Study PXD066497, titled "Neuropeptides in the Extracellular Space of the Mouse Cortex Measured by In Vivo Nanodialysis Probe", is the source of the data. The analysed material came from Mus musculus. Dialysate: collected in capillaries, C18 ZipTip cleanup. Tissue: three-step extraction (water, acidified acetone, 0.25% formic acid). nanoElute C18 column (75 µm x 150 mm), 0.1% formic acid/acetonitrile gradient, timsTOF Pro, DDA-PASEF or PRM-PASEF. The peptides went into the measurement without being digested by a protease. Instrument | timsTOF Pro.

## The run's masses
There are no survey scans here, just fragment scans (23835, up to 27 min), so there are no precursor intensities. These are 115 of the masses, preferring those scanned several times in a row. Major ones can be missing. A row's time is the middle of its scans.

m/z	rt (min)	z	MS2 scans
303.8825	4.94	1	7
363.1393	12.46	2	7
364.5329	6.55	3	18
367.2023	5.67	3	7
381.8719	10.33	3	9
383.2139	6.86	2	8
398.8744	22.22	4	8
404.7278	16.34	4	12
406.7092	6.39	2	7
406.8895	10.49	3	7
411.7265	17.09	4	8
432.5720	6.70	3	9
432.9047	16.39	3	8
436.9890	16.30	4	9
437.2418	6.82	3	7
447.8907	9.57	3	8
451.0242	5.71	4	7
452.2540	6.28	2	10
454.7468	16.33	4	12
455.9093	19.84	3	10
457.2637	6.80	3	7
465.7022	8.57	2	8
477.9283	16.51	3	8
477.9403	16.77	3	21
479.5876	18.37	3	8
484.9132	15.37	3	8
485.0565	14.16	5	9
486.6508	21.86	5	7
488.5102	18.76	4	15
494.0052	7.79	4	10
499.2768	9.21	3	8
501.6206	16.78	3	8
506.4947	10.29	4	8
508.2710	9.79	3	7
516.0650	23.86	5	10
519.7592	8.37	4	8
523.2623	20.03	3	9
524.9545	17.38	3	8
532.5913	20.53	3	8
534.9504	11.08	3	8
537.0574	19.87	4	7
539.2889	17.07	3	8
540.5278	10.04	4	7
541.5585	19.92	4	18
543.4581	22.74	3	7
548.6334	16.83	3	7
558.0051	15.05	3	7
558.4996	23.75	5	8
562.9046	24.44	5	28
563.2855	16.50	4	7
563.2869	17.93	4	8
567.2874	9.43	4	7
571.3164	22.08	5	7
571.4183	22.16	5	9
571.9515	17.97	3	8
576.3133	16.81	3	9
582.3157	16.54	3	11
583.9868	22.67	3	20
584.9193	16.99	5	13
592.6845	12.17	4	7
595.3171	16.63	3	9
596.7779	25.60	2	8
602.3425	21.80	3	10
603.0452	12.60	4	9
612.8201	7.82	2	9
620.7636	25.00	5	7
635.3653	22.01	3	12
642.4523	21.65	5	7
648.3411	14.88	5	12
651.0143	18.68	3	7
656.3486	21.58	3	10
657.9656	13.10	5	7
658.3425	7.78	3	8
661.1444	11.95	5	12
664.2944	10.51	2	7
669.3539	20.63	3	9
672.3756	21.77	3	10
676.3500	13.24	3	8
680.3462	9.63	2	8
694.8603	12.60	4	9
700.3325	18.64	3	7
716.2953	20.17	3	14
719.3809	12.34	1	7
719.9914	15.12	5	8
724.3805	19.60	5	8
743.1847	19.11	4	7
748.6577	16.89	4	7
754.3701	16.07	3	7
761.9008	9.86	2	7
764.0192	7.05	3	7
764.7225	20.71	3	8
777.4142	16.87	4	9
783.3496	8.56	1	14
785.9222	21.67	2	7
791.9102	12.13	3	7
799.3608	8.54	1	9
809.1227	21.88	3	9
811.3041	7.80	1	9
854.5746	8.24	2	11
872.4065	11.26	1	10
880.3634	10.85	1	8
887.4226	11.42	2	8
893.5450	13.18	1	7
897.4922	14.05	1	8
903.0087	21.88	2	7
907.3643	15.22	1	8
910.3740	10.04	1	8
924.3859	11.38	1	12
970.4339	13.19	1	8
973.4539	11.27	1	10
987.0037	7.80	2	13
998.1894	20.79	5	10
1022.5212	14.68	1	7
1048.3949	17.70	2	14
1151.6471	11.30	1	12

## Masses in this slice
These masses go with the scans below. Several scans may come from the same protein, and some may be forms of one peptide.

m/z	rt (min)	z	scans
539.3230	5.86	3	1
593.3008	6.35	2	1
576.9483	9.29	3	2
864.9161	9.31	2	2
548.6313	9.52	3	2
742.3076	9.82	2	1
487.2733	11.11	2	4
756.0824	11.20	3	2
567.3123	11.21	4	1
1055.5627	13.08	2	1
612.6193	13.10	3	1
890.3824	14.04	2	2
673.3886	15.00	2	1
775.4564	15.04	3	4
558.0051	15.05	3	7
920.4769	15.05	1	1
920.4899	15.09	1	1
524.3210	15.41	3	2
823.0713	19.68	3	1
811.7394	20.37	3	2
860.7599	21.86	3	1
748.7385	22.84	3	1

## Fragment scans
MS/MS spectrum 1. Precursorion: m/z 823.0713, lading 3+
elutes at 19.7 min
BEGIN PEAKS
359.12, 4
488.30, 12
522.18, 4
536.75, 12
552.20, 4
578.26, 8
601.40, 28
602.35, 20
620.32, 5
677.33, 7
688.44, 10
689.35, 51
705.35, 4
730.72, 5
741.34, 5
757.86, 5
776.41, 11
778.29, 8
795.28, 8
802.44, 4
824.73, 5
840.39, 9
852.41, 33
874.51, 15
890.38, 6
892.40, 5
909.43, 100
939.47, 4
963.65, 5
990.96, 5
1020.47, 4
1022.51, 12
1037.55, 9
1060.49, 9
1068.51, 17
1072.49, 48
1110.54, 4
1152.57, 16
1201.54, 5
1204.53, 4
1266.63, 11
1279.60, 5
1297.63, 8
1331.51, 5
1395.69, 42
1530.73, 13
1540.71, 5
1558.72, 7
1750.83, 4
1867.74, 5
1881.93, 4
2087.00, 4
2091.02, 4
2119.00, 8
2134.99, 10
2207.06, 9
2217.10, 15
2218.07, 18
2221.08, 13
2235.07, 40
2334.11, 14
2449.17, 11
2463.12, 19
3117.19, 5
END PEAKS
Annotation: 689.35 is y6, 852.41 is y7 +Y, 909.43 is y8 +G, 1072.49 is y9 +Y, 536.75 is y9²⁺, 1201.54 is y10 +E, 890.38 is y14²⁺, 2221.08 is y18, 601.40 is b5, 688.44 is b6 +S, 874.51 is b7 +W, 1266.63 is b10 +YDN, 1395.69 is b11 +E, 1558.72 is b12 +Y, 1068.51 is b17²⁺, 2235.07 is b18 +V, 2334.11 is b19 +V, 892.40 is y8-NH3, 1540.71 is b12-H2O, 2119.00 is b17-NH3, 2217.10 is b18-H2O, 2218.07 is b18-NH3, 2207.06 is a18, 522.18 is YDNE internal, 552.20 is SWYD internal
Shortlist:
1) FVKLISWYDNEYGYSNRVVD, 99%

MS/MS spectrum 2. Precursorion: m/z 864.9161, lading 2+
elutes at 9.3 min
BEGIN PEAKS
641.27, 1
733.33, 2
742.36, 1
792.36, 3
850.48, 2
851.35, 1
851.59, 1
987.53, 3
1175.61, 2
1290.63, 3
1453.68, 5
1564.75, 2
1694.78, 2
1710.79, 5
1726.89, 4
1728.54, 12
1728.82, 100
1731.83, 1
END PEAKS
Annotation: 850.48 is y8, 987.53 is y9 +H, 1175.61 is y11 +ST, 1290.63 is y12 +D, 1453.68 is y13 +Y, 1564.75 is y14-NH3, 733.33 is b13-H2O²⁺, 1728.82 is precursor
Shortlist:
1) FQYDSTHGKFNGTVK, 90%

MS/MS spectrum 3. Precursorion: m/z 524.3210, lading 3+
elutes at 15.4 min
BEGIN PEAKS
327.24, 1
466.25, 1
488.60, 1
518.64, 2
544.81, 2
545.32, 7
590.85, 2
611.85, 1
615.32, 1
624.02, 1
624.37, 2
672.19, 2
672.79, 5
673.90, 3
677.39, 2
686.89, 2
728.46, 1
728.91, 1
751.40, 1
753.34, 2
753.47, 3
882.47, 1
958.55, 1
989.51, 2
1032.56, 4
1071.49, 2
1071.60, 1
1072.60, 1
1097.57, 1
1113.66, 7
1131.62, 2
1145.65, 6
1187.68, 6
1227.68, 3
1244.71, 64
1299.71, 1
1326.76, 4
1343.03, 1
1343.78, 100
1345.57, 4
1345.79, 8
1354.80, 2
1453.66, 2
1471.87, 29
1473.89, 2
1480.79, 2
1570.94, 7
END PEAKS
Annotation: 544.81 is y10²⁺, 1187.68 is y11 +V, 1244.71 is y12 +G, 1343.78 is y13 +V, 1471.87 is y14 +K, 327.24 is b3 +VKV, 1071.60 is y10-NH3, 1227.68 is y12-NH3, 518.64 is precursor-NH3³⁺, 1570.94 is precursor, 1072.60 is y10-NH3 isotope
Shortlist:
1) VKVGVNGFGRIGRLV, 90%

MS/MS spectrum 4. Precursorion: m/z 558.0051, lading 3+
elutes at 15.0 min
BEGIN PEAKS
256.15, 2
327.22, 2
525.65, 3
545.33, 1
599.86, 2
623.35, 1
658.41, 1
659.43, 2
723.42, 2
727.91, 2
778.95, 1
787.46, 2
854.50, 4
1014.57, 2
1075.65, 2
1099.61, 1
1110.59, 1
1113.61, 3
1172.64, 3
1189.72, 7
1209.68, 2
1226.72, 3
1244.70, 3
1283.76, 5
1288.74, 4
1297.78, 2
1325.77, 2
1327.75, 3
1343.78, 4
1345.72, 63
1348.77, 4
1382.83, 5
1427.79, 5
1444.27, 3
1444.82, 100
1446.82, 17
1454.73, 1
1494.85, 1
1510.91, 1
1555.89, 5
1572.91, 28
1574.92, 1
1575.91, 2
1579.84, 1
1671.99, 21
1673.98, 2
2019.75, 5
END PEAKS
Against scan 3, this peptide measures about 101.05 Da heavier. Moved by the same mass: scan 3's y11 to 1288.74 (y12 here), y13 to 1444.82 (y14 here), y14 to 1572.91 (y15 here).
Annotation: 658.41 is y6, 1288.74 is y12, 1444.82 is y14 +VG, 1572.91 is y15 +K, 1014.57 is b10, 854.50 is y8-NH3, 1172.64 is y11-NH3, 1327.75 is y13-H2O, 1427.79 is y14-NH3, 1555.89 is y15-NH3, 1671.99 is precursor
Shortlist:
1) VKVGVNGFGRIGRLVT, 90%

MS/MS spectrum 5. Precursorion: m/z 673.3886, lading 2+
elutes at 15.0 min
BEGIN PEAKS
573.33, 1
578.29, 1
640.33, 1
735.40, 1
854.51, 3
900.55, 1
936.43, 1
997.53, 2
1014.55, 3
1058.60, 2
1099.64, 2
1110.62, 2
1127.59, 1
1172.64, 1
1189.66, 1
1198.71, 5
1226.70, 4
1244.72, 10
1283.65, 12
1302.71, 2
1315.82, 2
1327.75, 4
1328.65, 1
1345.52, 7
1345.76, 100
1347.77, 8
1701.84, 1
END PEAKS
Annotation: 1189.66 is y11, 1014.55 is b10, 1226.70 is b12 +LV, 854.51 is y8-NH3, 1058.60 is y10-NH3, 1172.64 is y11-NH3, 997.53 is b10-NH3, 1110.62 is b11-NH3, 1198.71 is a12, 1345.76 is precursor
Shortlist:
1) GVNGFGRIGRLVT, 90%

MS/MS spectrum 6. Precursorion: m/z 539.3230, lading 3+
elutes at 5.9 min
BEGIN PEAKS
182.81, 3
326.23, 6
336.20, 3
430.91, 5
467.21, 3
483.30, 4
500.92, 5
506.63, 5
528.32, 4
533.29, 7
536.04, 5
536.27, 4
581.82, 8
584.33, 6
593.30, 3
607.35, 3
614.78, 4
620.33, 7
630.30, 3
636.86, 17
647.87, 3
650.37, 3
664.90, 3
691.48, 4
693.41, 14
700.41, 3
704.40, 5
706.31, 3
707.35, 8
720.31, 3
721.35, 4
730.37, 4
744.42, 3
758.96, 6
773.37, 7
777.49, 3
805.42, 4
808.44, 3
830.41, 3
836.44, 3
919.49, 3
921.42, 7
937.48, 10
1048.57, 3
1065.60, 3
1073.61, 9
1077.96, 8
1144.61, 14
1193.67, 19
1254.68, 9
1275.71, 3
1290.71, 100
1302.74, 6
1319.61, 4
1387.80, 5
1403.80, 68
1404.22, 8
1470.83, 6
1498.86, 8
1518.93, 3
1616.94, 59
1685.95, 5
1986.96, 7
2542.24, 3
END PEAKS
Annotation: 483.30 is y4, 836.44 is y7 +ESH, 937.48 is y8 +T, 1065.60 is y9 +K, 533.29 is y9²⁺, 1193.67 is y10 +K, 1290.71 is y11 +P, 430.91 is y11³⁺, 1403.80 is y12 +L, 758.96 is y13²⁺ +L, 919.49 is y8-H2O, 1048.57 is y9-NH3, 636.86 is y11-H2O²⁺, 693.41 is y12-H2O²⁺, 1498.86 is y13-H2O
Shortlist:
1) VLLPKKTESHHKAK, 99%

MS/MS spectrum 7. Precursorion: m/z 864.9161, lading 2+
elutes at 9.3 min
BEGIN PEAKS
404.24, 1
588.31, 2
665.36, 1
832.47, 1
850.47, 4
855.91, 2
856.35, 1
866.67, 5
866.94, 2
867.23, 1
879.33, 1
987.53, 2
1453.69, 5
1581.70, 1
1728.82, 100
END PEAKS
The same precursor as scan 2 and at about the same time. Shared peaks include scan 2's y8, y9 and y13.
Annotation: 665.36 is y6, 850.47 is y8 +GK, 987.53 is y9 +H, 588.31 is y11²⁺ +ST, 1453.69 is y13 +YD, 832.47 is y8-H2O, 855.91 is precursor-H2O²⁺, 1728.82 is precursor
Shortlist:
1) FQYDSTHGKFNGTVK, 90%

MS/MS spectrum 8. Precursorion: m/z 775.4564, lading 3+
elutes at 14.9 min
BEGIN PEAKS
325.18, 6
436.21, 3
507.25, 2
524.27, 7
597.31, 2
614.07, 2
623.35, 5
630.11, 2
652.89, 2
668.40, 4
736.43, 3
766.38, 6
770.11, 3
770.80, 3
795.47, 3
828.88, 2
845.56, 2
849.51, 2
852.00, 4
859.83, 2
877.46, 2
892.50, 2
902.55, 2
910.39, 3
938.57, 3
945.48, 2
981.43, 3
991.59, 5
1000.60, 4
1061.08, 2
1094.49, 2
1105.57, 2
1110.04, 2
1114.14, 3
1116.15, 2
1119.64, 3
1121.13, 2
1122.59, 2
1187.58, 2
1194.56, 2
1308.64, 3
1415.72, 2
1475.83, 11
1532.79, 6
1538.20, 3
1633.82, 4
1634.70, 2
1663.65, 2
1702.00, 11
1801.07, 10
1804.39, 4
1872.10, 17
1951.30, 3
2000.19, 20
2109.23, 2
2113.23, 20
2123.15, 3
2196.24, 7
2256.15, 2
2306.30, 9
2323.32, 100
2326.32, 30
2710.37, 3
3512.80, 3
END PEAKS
Annotation: 668.40 is y6, 892.50 is y8 +SH, 1122.59 is y10 +TE, 1475.83 is y13 +PKK, 1702.00 is y15 +LL, 1801.07 is y16 +V, 1872.10 is y17 +A, 2000.19 is y18 +Q, 1000.60 is y18²⁺, 2113.23 is y19 +I, 1114.14 is y20²⁺ +N, 325.18 is b3 +PNI, 524.27 is b5 +QA, 623.35 is b6 +V, 736.43 is b7 +L, 849.51 is b8 +L, 1105.57 is y10-NH3, 991.59 is y18-H2O²⁺, 436.21 is b4-NH3, 507.25 is b5-NH3
Shortlist:
1) PNIQAVLLPKKTESHHKAKGK, 99%

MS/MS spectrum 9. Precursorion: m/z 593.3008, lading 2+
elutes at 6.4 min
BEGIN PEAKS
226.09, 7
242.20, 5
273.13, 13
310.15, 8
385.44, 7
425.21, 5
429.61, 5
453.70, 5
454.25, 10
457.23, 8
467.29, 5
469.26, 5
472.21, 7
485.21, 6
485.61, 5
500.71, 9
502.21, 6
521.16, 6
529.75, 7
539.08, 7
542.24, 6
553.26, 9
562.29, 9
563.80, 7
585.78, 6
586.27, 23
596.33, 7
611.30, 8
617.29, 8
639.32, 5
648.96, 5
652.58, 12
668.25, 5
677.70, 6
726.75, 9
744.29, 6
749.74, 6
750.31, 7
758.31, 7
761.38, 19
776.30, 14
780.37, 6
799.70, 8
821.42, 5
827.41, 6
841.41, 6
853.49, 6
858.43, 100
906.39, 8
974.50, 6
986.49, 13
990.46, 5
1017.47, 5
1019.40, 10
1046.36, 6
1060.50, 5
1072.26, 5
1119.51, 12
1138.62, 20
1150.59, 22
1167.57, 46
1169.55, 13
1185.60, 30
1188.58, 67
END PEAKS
Annotation: 562.29 is y5, 761.38 is y7 +QA, 858.43 is y8 +P, 986.49 is y10 +GA, 425.21 is b5, 553.26 is b6 +Q, 841.41 is y8-NH3, 310.15 is b4-H2O
Shortlist:
1) QAGAPQATRQAS, 90%

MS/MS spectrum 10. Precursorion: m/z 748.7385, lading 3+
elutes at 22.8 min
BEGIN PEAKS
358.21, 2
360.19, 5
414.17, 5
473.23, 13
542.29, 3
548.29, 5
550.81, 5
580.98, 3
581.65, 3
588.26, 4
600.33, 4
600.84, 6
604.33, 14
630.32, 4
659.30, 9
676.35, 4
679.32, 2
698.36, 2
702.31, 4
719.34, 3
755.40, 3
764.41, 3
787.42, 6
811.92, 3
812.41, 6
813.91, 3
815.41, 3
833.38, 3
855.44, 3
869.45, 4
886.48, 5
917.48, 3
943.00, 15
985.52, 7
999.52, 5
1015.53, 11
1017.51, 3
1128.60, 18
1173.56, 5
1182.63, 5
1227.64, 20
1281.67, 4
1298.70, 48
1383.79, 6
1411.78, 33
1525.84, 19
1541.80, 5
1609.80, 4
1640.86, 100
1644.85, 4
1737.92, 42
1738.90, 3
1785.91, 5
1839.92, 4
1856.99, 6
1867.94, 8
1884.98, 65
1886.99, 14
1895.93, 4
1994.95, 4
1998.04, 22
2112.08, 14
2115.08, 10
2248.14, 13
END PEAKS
Annotation: 604.33 is y5, 719.34 is y6 +D, 1017.51 is y9 +AIN, 787.42 is b8, 886.48 is b9 +V, 1015.53 is b10 +E, 1128.60 is b11 +I, 1298.70 is b13 +VA, 1411.78 is b14 +I, 1525.84 is b15 +N, 1640.86 is b16 +D, 1737.92 is b17 +P, 1884.98 is b18 +F, 943.00 is b18²⁺, 1998.04 is b19 +I, 999.52 is y9-H2O, 869.45 is b9-NH3, 1281.67 is b13-NH3, 811.92 is b16-H2O²⁺, 812.41 is b16-NH3²⁺, 1867.94 is b18-NH3, 1856.99 is a18, 358.21 is PFI internal, 473.23 is DPFI internal
Shortlist:
1) RAAICSGKVEIVAINDPFIDL, 99%

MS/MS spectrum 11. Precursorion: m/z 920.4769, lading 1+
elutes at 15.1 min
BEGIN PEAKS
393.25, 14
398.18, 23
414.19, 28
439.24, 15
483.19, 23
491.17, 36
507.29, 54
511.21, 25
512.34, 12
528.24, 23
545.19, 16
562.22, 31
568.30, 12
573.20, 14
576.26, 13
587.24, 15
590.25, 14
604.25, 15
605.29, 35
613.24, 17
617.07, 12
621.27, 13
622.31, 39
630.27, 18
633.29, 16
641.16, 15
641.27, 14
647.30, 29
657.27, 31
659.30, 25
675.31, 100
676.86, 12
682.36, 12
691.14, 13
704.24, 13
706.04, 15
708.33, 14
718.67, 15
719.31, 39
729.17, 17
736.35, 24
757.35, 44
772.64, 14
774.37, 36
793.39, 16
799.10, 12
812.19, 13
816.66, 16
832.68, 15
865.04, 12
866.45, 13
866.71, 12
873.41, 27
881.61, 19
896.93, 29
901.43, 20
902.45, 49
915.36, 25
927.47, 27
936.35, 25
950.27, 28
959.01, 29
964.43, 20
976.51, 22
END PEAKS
Annotation: 393.25 is y3 +FVK, 507.29 is y4 +N, 622.31 is y5 +D, 736.35 is y6 +N, 414.19 is b4, 528.24 is b5 +N, 675.31 is b6 +F, 774.37 is b7 +V, 605.29 is y5-NH3, 511.21 is b5-NH3, 757.35 is b7-NH3, 902.45 is precursor-H2O
Shortlist:
1) ALNDNFVK, 99%

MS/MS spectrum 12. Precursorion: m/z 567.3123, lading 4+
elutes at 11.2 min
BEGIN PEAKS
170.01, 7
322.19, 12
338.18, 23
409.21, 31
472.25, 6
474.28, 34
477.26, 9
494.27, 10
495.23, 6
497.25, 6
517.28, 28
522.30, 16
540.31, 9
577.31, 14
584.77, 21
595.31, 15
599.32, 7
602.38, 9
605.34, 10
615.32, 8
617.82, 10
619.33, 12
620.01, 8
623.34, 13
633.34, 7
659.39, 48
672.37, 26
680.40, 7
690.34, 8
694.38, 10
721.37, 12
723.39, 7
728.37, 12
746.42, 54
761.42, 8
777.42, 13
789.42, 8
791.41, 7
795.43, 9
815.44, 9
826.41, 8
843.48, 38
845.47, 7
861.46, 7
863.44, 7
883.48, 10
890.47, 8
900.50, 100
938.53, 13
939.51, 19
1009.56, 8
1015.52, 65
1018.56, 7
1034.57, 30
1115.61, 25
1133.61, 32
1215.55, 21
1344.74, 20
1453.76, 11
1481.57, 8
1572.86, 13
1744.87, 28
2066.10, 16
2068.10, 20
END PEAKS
Annotation: 474.28 is y3 +LWR, 602.38 is y4 +K, 659.39 is y5 +G, 746.42 is y6 +S, 843.48 is y7 +P, 900.50 is y8 +G, 1015.52 is y9 +D, 672.37 is y12²⁺ +KTV, 1572.86 is y14 +TQ, 620.01 is y17³⁺ +ITA, 2066.10 is y19 +HA, 338.18 is b3 +TVH, 409.21 is b4 +A, 522.30 is b5 +I, 623.34 is b6 +T, 694.38 is b7 +A, 795.43 is b8 +T, 883.48 is y8-NH3, 599.32 is y11-H2O²⁺, 1453.76 is y13-H2O, 605.34 is b6-H2O, 777.42 is b8-H2O, 1034.57 is b10-NH3, 1133.61 is precursor²⁺, 322.19 is HAI internal
Shortlist:
1) TVHAITATQKTVDGPSGKLWR, 99%

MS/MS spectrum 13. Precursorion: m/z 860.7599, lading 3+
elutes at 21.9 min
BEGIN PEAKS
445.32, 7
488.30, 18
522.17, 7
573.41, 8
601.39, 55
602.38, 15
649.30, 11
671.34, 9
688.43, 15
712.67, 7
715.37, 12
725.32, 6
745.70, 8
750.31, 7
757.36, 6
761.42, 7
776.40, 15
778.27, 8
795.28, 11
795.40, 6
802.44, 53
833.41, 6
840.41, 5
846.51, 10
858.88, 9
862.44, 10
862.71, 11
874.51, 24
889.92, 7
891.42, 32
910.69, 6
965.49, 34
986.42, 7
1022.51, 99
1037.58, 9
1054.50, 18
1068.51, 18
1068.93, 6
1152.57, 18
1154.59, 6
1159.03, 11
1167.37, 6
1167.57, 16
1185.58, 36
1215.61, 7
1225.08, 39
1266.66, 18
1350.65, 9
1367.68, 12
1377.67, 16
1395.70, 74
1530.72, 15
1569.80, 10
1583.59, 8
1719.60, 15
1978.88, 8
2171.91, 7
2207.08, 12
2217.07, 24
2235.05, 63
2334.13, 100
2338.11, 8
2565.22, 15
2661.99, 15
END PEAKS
Compared with scan 1, the neutral mass is about 113.07 Da heavier. Shared peaks include that scan's b5, b6, b7, b10, b11, b17²⁺, b18 and b19. Moved by the same mass: scan 1's y7 to 965.49 (y8 here), y8 to 1022.51 (y9 here), y9 to 1185.58 (y10 here).
Annotation: 802.44 is y7, 965.49 is y8 +Y, 1022.51 is y9 +G, 1185.58 is y10 +Y, 601.39 is b5, 688.43 is b6 +S, 874.51 is b7 +W, 1037.58 is b8 +Y, 1266.66 is b10 +DN, 1395.70 is b11 +E, 889.92 is b14²⁺ +YGY, 1068.51 is b17²⁺ +SNR, 2235.05 is b18 +V, 2334.13 is b19 +V, 1167.57 is b19²⁺, 1225.08 is b20²⁺ +D, 649.30 is y11-NH3²⁺, 1377.67 is b11-H2O, 2217.07 is b18-H2O, 846.51 is a7, 1367.68 is a11, 2207.08 is a18, 522.17 is YDNE internal
Shortlist:
1) FVKLISWYDNEYGYSNRVVDL, 99%

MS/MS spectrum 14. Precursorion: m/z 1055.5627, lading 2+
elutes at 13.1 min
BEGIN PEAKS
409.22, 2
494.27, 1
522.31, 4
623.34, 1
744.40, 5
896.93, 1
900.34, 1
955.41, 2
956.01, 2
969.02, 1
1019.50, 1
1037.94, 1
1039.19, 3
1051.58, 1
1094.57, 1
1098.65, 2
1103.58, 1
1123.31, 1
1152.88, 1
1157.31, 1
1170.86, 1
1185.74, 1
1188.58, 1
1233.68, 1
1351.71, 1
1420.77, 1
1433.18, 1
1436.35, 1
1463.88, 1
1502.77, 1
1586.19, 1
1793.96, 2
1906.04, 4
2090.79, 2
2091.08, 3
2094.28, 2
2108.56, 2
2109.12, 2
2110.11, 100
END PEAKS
Against scan 12, this peptide measures about 156.11 Da lighter. The peaks in common include that scan's b4, b5 and b6. Shifted by that mass: scan 12's y8 to 744.40 (y7 here).
Annotation: 744.40 is y7, 409.22 is b4, 522.31 is b5 +I, 623.34 is b6 +T, 1051.58 is b10, 1906.04 is b19, 1233.68 is b12-H2O, 1502.77 is b15-H2O
Shortlist:
1) TVHAITATQKTVDGPSGKLW, 90%

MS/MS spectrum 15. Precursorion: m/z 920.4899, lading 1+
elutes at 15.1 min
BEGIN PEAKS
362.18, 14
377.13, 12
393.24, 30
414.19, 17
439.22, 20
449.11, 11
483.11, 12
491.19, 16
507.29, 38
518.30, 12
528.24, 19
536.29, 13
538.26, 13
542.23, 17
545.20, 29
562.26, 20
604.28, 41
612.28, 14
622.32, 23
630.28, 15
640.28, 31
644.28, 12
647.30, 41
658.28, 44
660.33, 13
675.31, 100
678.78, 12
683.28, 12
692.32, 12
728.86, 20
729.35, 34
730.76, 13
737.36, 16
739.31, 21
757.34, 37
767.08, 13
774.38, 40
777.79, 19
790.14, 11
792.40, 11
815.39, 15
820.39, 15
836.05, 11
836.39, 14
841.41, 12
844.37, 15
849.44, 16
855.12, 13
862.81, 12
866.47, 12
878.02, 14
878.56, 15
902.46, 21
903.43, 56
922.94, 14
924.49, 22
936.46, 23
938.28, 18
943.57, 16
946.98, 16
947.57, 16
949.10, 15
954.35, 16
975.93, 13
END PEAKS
Same precursor as scan 11 and at about the same time. The peaks in common include scan 11's b5, b6, b7, y4 and y5.
Annotation: 507.29 is y4, 622.32 is y5 +D, 849.44 is y7 +LN, 528.24 is b5, 675.31 is b6 +F, 774.38 is b7 +V, 658.28 is b6-NH3, 757.34 is b7-NH3, 902.46 is precursor-H2O, 491.19 is NDNF internal
Shortlist:
1) ALNDNFVK, 90%

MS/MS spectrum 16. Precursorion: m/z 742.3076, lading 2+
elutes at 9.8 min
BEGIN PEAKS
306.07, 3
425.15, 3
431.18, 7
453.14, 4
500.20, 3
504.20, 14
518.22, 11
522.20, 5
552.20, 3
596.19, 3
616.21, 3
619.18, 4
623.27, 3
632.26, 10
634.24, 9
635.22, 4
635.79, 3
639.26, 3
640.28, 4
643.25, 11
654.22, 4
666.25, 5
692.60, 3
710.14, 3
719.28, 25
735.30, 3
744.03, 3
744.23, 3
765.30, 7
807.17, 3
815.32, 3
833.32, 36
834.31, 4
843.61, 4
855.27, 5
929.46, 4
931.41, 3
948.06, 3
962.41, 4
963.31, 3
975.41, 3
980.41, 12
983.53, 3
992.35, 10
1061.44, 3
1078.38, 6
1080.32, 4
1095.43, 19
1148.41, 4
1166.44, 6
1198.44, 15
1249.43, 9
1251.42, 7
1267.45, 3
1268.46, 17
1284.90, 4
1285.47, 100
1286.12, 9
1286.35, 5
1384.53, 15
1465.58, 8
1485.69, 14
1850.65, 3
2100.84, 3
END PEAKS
Annotation: 431.18 is y4, 518.22 is y5 +S, 632.26 is y6 +N, 719.28 is y7 +S, 833.32 is y8 +N, 980.41 is y9 +F, 1095.43 is y10 +D, 1198.44 is y11 +C, 1285.47 is y12 +S, 643.25 is y12²⁺, 1384.53 is y13 +V, 504.20 is b5, 765.30 is b7 +FN, 639.26 is b12²⁺, 500.20 is y5-H2O, 815.32 is y8-H2O, 962.41 is y9-H2O, 1078.38 is y10-NH3, 1267.45 is y12-H2O, 1268.46 is y12-NH3, 634.24 is y12-H2O²⁺, 306.07 is SCD internal, 453.14 is SCDF internal
Shortlist:
1) VVSCDFNSNSHSST, 99%

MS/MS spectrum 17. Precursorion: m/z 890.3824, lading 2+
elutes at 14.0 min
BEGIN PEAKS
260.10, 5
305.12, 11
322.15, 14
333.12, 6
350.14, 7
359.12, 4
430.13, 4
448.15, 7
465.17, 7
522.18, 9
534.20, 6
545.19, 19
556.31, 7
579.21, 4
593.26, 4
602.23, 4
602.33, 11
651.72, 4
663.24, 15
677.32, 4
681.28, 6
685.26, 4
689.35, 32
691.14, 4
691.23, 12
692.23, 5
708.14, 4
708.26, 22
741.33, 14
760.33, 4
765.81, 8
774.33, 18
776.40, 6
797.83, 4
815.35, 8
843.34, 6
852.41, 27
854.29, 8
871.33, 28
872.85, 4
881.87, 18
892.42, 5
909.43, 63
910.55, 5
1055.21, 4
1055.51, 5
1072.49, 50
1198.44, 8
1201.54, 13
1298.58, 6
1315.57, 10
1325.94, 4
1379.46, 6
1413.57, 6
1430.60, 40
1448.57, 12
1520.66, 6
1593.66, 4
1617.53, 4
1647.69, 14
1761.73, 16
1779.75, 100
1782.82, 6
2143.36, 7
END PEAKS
Compared with scan 1, the neutral mass is about 687.44 Da lighter. Shared peaks include scan 1's y6, y7, y8, y9 and y10. Shifted by that mass: scan 1's b11 to 708.26 (b5 here).
Annotation: 602.33 is y5, 689.35 is y6 +S, 852.41 is y7 +Y, 909.43 is y8 +G, 1072.49 is y9 +Y, 1201.54 is y10 +E, 1315.57 is y11 +N, 1430.60 is y12 +D, 1593.66 is y13 +Y, 350.14 is b2 +WY, 465.17 is b3 +D, 579.21 is b4 +N, 708.26 is b5 +E, 871.33 is b6 +Y, 1448.57 is b11, 774.33 is b12²⁺ +V, 892.42 is y8-NH3, 1298.58 is y11-NH3, 1413.57 is y12-NH3, 691.23 is b5-NH3, 854.29 is b6-NH3, 765.81 is b12-NH3²⁺, 815.35 is b13-NH3²⁺, 322.15 is a2, 881.87 is precursor-NH3²⁺, 1779.75 is precursor, 522.18 is YDNE internal
Shortlist:
1) WYDNEYGYSNRVVD, 99%

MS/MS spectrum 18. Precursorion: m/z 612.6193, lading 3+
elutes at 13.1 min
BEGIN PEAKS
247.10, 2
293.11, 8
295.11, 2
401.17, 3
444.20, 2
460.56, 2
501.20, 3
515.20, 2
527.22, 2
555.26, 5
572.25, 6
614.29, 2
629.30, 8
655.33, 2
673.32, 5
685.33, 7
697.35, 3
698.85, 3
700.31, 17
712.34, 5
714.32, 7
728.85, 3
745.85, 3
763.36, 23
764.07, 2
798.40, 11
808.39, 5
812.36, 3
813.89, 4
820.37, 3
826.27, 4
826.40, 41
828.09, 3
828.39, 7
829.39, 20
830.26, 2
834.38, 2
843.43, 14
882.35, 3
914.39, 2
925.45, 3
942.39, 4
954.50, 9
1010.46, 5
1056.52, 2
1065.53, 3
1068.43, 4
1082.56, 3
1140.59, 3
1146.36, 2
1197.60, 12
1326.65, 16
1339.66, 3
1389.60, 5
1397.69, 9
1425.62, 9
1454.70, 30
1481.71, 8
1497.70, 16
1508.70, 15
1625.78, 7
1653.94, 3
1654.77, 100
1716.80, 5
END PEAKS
Annotation: 882.35 is y8, 1010.46 is y9 +K, 401.17 is b3 +ERD, 826.40 is b7, 954.50 is b8 +K, 1140.59 is b9 +W, 1197.60 is b10 +G, 1326.65 is b11 +E, 1397.69 is b12 +A, 1454.70 is b13 +G, 763.36 is b14²⁺ +A, 1654.77 is b15 +E, 808.39 is b7-H2O, 1508.70 is b14-NH3, 798.40 is a7
Shortlist:
1) ERDPTNIKWGEAGAEY, 99%

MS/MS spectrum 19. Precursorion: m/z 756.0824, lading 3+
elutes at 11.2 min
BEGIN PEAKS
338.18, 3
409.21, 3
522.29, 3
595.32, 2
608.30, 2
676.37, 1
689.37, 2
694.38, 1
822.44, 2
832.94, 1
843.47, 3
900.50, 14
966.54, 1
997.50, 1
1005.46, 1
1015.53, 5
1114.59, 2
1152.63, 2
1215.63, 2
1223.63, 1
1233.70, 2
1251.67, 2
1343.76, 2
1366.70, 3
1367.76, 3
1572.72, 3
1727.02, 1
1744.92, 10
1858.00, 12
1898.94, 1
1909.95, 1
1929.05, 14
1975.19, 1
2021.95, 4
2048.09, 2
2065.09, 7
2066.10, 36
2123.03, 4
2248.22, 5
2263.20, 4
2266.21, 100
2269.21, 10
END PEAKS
The same neutral mass as scan 12, at another charge and at about the same time. Recurring here: scan 12's b3, b4, b5, b7, y7, y8, y9 and y19.
Annotation: 843.47 is y7, 900.50 is y8 +G, 1015.53 is y9 +D, 1114.59 is y10 +V, 1215.63 is y11 +T, 822.44 is y15²⁺, 1744.92 is y16 +T, 1858.00 is y17 +I, 1929.05 is y18 +A, 2066.10 is y19 +H, 689.37 is y19³⁺, 338.18 is b3 +TVH, 409.21 is b4 +A, 522.29 is b5 +I, 694.38 is b7 +TA, 1152.63 is b11, 1366.70 is b13 +VD, 832.94 is b17²⁺, 997.50 is y9-H2O, 2048.09 is y19-H2O, 676.37 is b7-H2O, 1233.70 is b12-H2O, 2266.21 is precursor
Shortlist:
1) TVHAITATQKTVDGPSGKLWR, 99%

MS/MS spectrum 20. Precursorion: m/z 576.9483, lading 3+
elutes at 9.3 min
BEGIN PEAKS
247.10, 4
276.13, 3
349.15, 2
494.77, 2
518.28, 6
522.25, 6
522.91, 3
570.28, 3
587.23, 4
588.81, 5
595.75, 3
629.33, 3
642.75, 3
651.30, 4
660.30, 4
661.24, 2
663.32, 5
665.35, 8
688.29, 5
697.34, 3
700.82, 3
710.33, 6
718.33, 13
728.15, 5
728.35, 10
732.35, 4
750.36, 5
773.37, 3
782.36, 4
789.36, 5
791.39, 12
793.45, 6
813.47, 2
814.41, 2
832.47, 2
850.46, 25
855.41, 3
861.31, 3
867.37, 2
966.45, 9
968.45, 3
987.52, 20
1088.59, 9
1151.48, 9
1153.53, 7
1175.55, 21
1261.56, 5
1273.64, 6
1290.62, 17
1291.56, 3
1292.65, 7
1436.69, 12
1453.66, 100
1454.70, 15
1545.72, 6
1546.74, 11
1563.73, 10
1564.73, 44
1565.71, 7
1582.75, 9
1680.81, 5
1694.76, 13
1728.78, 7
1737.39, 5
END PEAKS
The same neutral mass as scan 2, at another charge and at about the same time. The peaks in common include that scan's y8, y9 and y12.
Annotation: 518.28 is y5, 665.35 is y6 +F, 793.45 is y7 +K, 850.46 is y8 +G, 987.52 is y9 +H, 1290.62 is y12 +DST, 791.39 is y14²⁺ +QY, 276.13 is b2 +FQ, 718.33 is y13-H2O²⁺, 1563.73 is y14-H2O, 1564.73 is y14-NH3, 782.36 is y14-H2O²⁺
Shortlist:
1) FQYDSTHGKFNGTVK, 99%

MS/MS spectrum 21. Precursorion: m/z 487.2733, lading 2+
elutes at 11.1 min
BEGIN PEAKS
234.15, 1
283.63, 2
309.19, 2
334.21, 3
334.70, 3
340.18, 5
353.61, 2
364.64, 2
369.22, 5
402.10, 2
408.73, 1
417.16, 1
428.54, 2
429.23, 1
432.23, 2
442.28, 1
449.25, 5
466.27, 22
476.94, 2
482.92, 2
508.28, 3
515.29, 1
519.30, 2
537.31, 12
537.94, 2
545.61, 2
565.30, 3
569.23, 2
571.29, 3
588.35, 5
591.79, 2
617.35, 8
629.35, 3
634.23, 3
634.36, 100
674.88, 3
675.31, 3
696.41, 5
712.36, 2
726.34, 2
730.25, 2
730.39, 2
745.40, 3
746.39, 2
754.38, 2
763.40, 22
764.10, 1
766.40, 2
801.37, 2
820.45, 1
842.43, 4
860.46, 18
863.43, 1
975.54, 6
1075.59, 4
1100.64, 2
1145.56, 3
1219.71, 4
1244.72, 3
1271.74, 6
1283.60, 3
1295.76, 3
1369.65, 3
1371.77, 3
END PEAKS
Annotation: 369.22 is y3 +PRP, 466.27 is y4 +P, 537.31 is y5 +A, 634.36 is y6 +P, 763.40 is y7 +E, 860.46 is y8 +P, 340.18 is b3 +LPE, 508.28 is b5 +PA, 449.25 is y4-NH3, 745.40 is y7-H2O, 746.39 is y7-NH3, 842.43 is y8-H2O, 519.30 is PAPPR internal
Shortlist:
1) LPEPAPPRP, 98%

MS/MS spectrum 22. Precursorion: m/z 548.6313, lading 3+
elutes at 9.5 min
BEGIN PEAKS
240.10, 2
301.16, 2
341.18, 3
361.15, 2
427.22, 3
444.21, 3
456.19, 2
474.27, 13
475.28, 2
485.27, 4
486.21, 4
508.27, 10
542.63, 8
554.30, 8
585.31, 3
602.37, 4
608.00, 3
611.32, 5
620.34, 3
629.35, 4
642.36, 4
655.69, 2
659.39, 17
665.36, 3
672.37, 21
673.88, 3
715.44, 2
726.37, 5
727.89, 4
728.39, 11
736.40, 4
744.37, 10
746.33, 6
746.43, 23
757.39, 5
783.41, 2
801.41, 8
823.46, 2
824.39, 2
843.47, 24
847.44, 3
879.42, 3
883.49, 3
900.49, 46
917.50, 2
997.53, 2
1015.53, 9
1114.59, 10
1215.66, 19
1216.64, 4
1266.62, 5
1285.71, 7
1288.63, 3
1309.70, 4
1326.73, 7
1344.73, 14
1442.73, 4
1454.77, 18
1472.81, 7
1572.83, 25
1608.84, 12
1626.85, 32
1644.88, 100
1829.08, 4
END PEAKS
Compared with scan 12, this peptide measures about 622.35 Da lighter. Shared peaks include that scan's y4, y5, y6, y7, y8, y9, y12²⁺ and y14.
Annotation: 474.27 is y3 +LWR, 602.37 is y4 +K, 659.39 is y5 +G, 746.43 is y6 +S, 843.47 is y7 +P, 900.49 is y8 +G, 1015.53 is y9 +D, 508.27 is y9²⁺, 1114.59 is y10 +V, 1215.66 is y11 +T, 672.37 is y12²⁺ +K, 736.40 is y13²⁺ +Q, 1572.83 is y14 +T, 629.35 is b6, 744.37 is b7 +D, 801.41 is b8 +G, 642.36 is b13²⁺, 997.53 is y9-H2O, 1326.73 is y12-NH3, 1454.77 is y13-NH3, 727.89 is y13-NH3²⁺, 726.37 is b7-H2O, 783.41 is b8-H2O, 542.63 is precursor-H2O³⁺
Shortlist:
1) ATQKTVDGPSGKLWR, 99%

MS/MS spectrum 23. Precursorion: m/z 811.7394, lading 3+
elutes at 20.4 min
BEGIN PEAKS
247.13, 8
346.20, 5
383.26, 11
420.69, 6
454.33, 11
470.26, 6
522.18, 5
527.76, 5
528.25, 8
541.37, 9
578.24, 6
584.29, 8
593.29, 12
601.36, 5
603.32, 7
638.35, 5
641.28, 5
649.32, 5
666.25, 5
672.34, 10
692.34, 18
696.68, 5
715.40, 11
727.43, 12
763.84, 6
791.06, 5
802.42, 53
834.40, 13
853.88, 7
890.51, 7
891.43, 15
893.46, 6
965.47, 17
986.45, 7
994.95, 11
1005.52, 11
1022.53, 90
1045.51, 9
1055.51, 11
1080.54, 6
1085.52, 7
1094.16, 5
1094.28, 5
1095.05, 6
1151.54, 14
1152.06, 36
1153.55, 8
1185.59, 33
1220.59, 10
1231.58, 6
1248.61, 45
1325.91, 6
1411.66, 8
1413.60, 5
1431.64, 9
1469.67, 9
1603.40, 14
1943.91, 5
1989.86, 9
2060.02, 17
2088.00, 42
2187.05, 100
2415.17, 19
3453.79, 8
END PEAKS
Relative to scan 13, the neutral mass is about 147.06 Da lighter. The peaks in common include that scan's y9 and y10. Moved by the same mass: that scan's b5 to 454.33 (b4 here), b6 to 541.37 (b5 here), b8 to 890.51 (b7 here), b11 to 1248.61 (b10 here), b18 to 2088.00 (b17 here).
Annotation: 247.13 is y2 +DL, 346.20 is y3 +V, 601.36 is y5 +RV, 715.40 is y6 +N, 1022.53 is y9 +GYS, 1185.59 is y10 +Y, 593.29 is y10²⁺, 853.88 is y14²⁺, 454.33 is b4, 541.37 is b5 +S, 890.51 is b7 +WY, 1005.52 is b8 +D, 1248.61 is b10 +NE, 1411.66 is b11 +Y, 2088.00 is b17, 2187.05 is b18 +V, 1151.54 is b19²⁺ +D, 584.29 is y10-H2O²⁺, 763.84 is y13-NH3²⁺, 1231.58 is b10-NH3, 986.45 is b16-NH3²⁺, 1085.52 is b18-NH3²⁺, 522.18 is YDNE internal
Shortlist:
1) VKLISWYDNEYGYSNRVVDL, 99%

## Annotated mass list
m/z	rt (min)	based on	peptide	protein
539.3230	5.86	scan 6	VLLPKKTESHHKAK	H2ac4 (or a close relative)
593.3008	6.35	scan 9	QAGAPQATRQAS	Syn1
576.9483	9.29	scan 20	FQYDSTHGKFNGTVK	Gapdh
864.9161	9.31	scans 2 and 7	FQYDSTHGKFNGTVK	Gapdh
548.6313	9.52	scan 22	ATQKTVDGPSGKLWR	Gapdh
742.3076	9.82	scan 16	VVSCDFNSNSHSST	Gapdh
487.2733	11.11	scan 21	LPEPAPPRP	Syn1
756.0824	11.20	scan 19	TVHAITATQKTVDGPSGKLWR	Gapdh
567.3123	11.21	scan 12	TVHAITATQKTVDGPSGKLWR	Gapdh
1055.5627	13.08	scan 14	TVHAITATQKTVDGPSGKLW	Gapdh
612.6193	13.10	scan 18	ERDPTNIKWGEAGAEY	Gapdh
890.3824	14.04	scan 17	WYDNEYGYSNRVVD	Gapdh (or a close relative)
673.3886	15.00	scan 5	GVNGFGRIGRLVT	Gapdh
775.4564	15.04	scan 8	PNIQAVLLPKKTESHHKAKGK	H2ac4 (or a close relative)
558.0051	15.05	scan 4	VKVGVNGFGRIGRLVT	Gapdh
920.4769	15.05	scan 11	ALNDNFVK	Gapdh (or a close relative)
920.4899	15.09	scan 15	ALNDNFVK	Gapdh (or a close relative)
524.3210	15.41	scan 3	VKVGVNGFGRIGRLV	Gapdh
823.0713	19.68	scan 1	FVKLISWYDNEYGYSNRVVD	Gapdh
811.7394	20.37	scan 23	VKLISWYDNEYGYSNRVVDL	Gapdh
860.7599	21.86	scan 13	FVKLISWYDNEYGYSNRVVDL	Gapdh
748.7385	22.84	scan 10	RAAICSGKVEIVAINDPFIDL	Gapdh

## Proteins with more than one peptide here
- Scans 1, 2, 3, 4, 5, 7, 10, 11, 12, 13, 14, 15, 16, 17, 18, 19, 20, 22 and 23: 15 peptides of Glyceraldehyde-3-phosphate dehydrogenase (Gapdh, P16858). These scans cover residues 2-38, 45-59, 77-92, 175-195, 279-292 and 300-325 of its 333 residues. 2 of the peptides could also come from a close relative.
- Scans 6 and 8: 2 peptides of Histone H2A type 1-B (H2ac4, C0HKE1). These scans cover residues 110-130 of its 130 residues. Each could also come from a close relative.
- Scans 9 and 21: 2 peptides of Synapsin-1 (Syn1, O88935). These scans cover residues 557-568 and 673-681 of its 706 residues.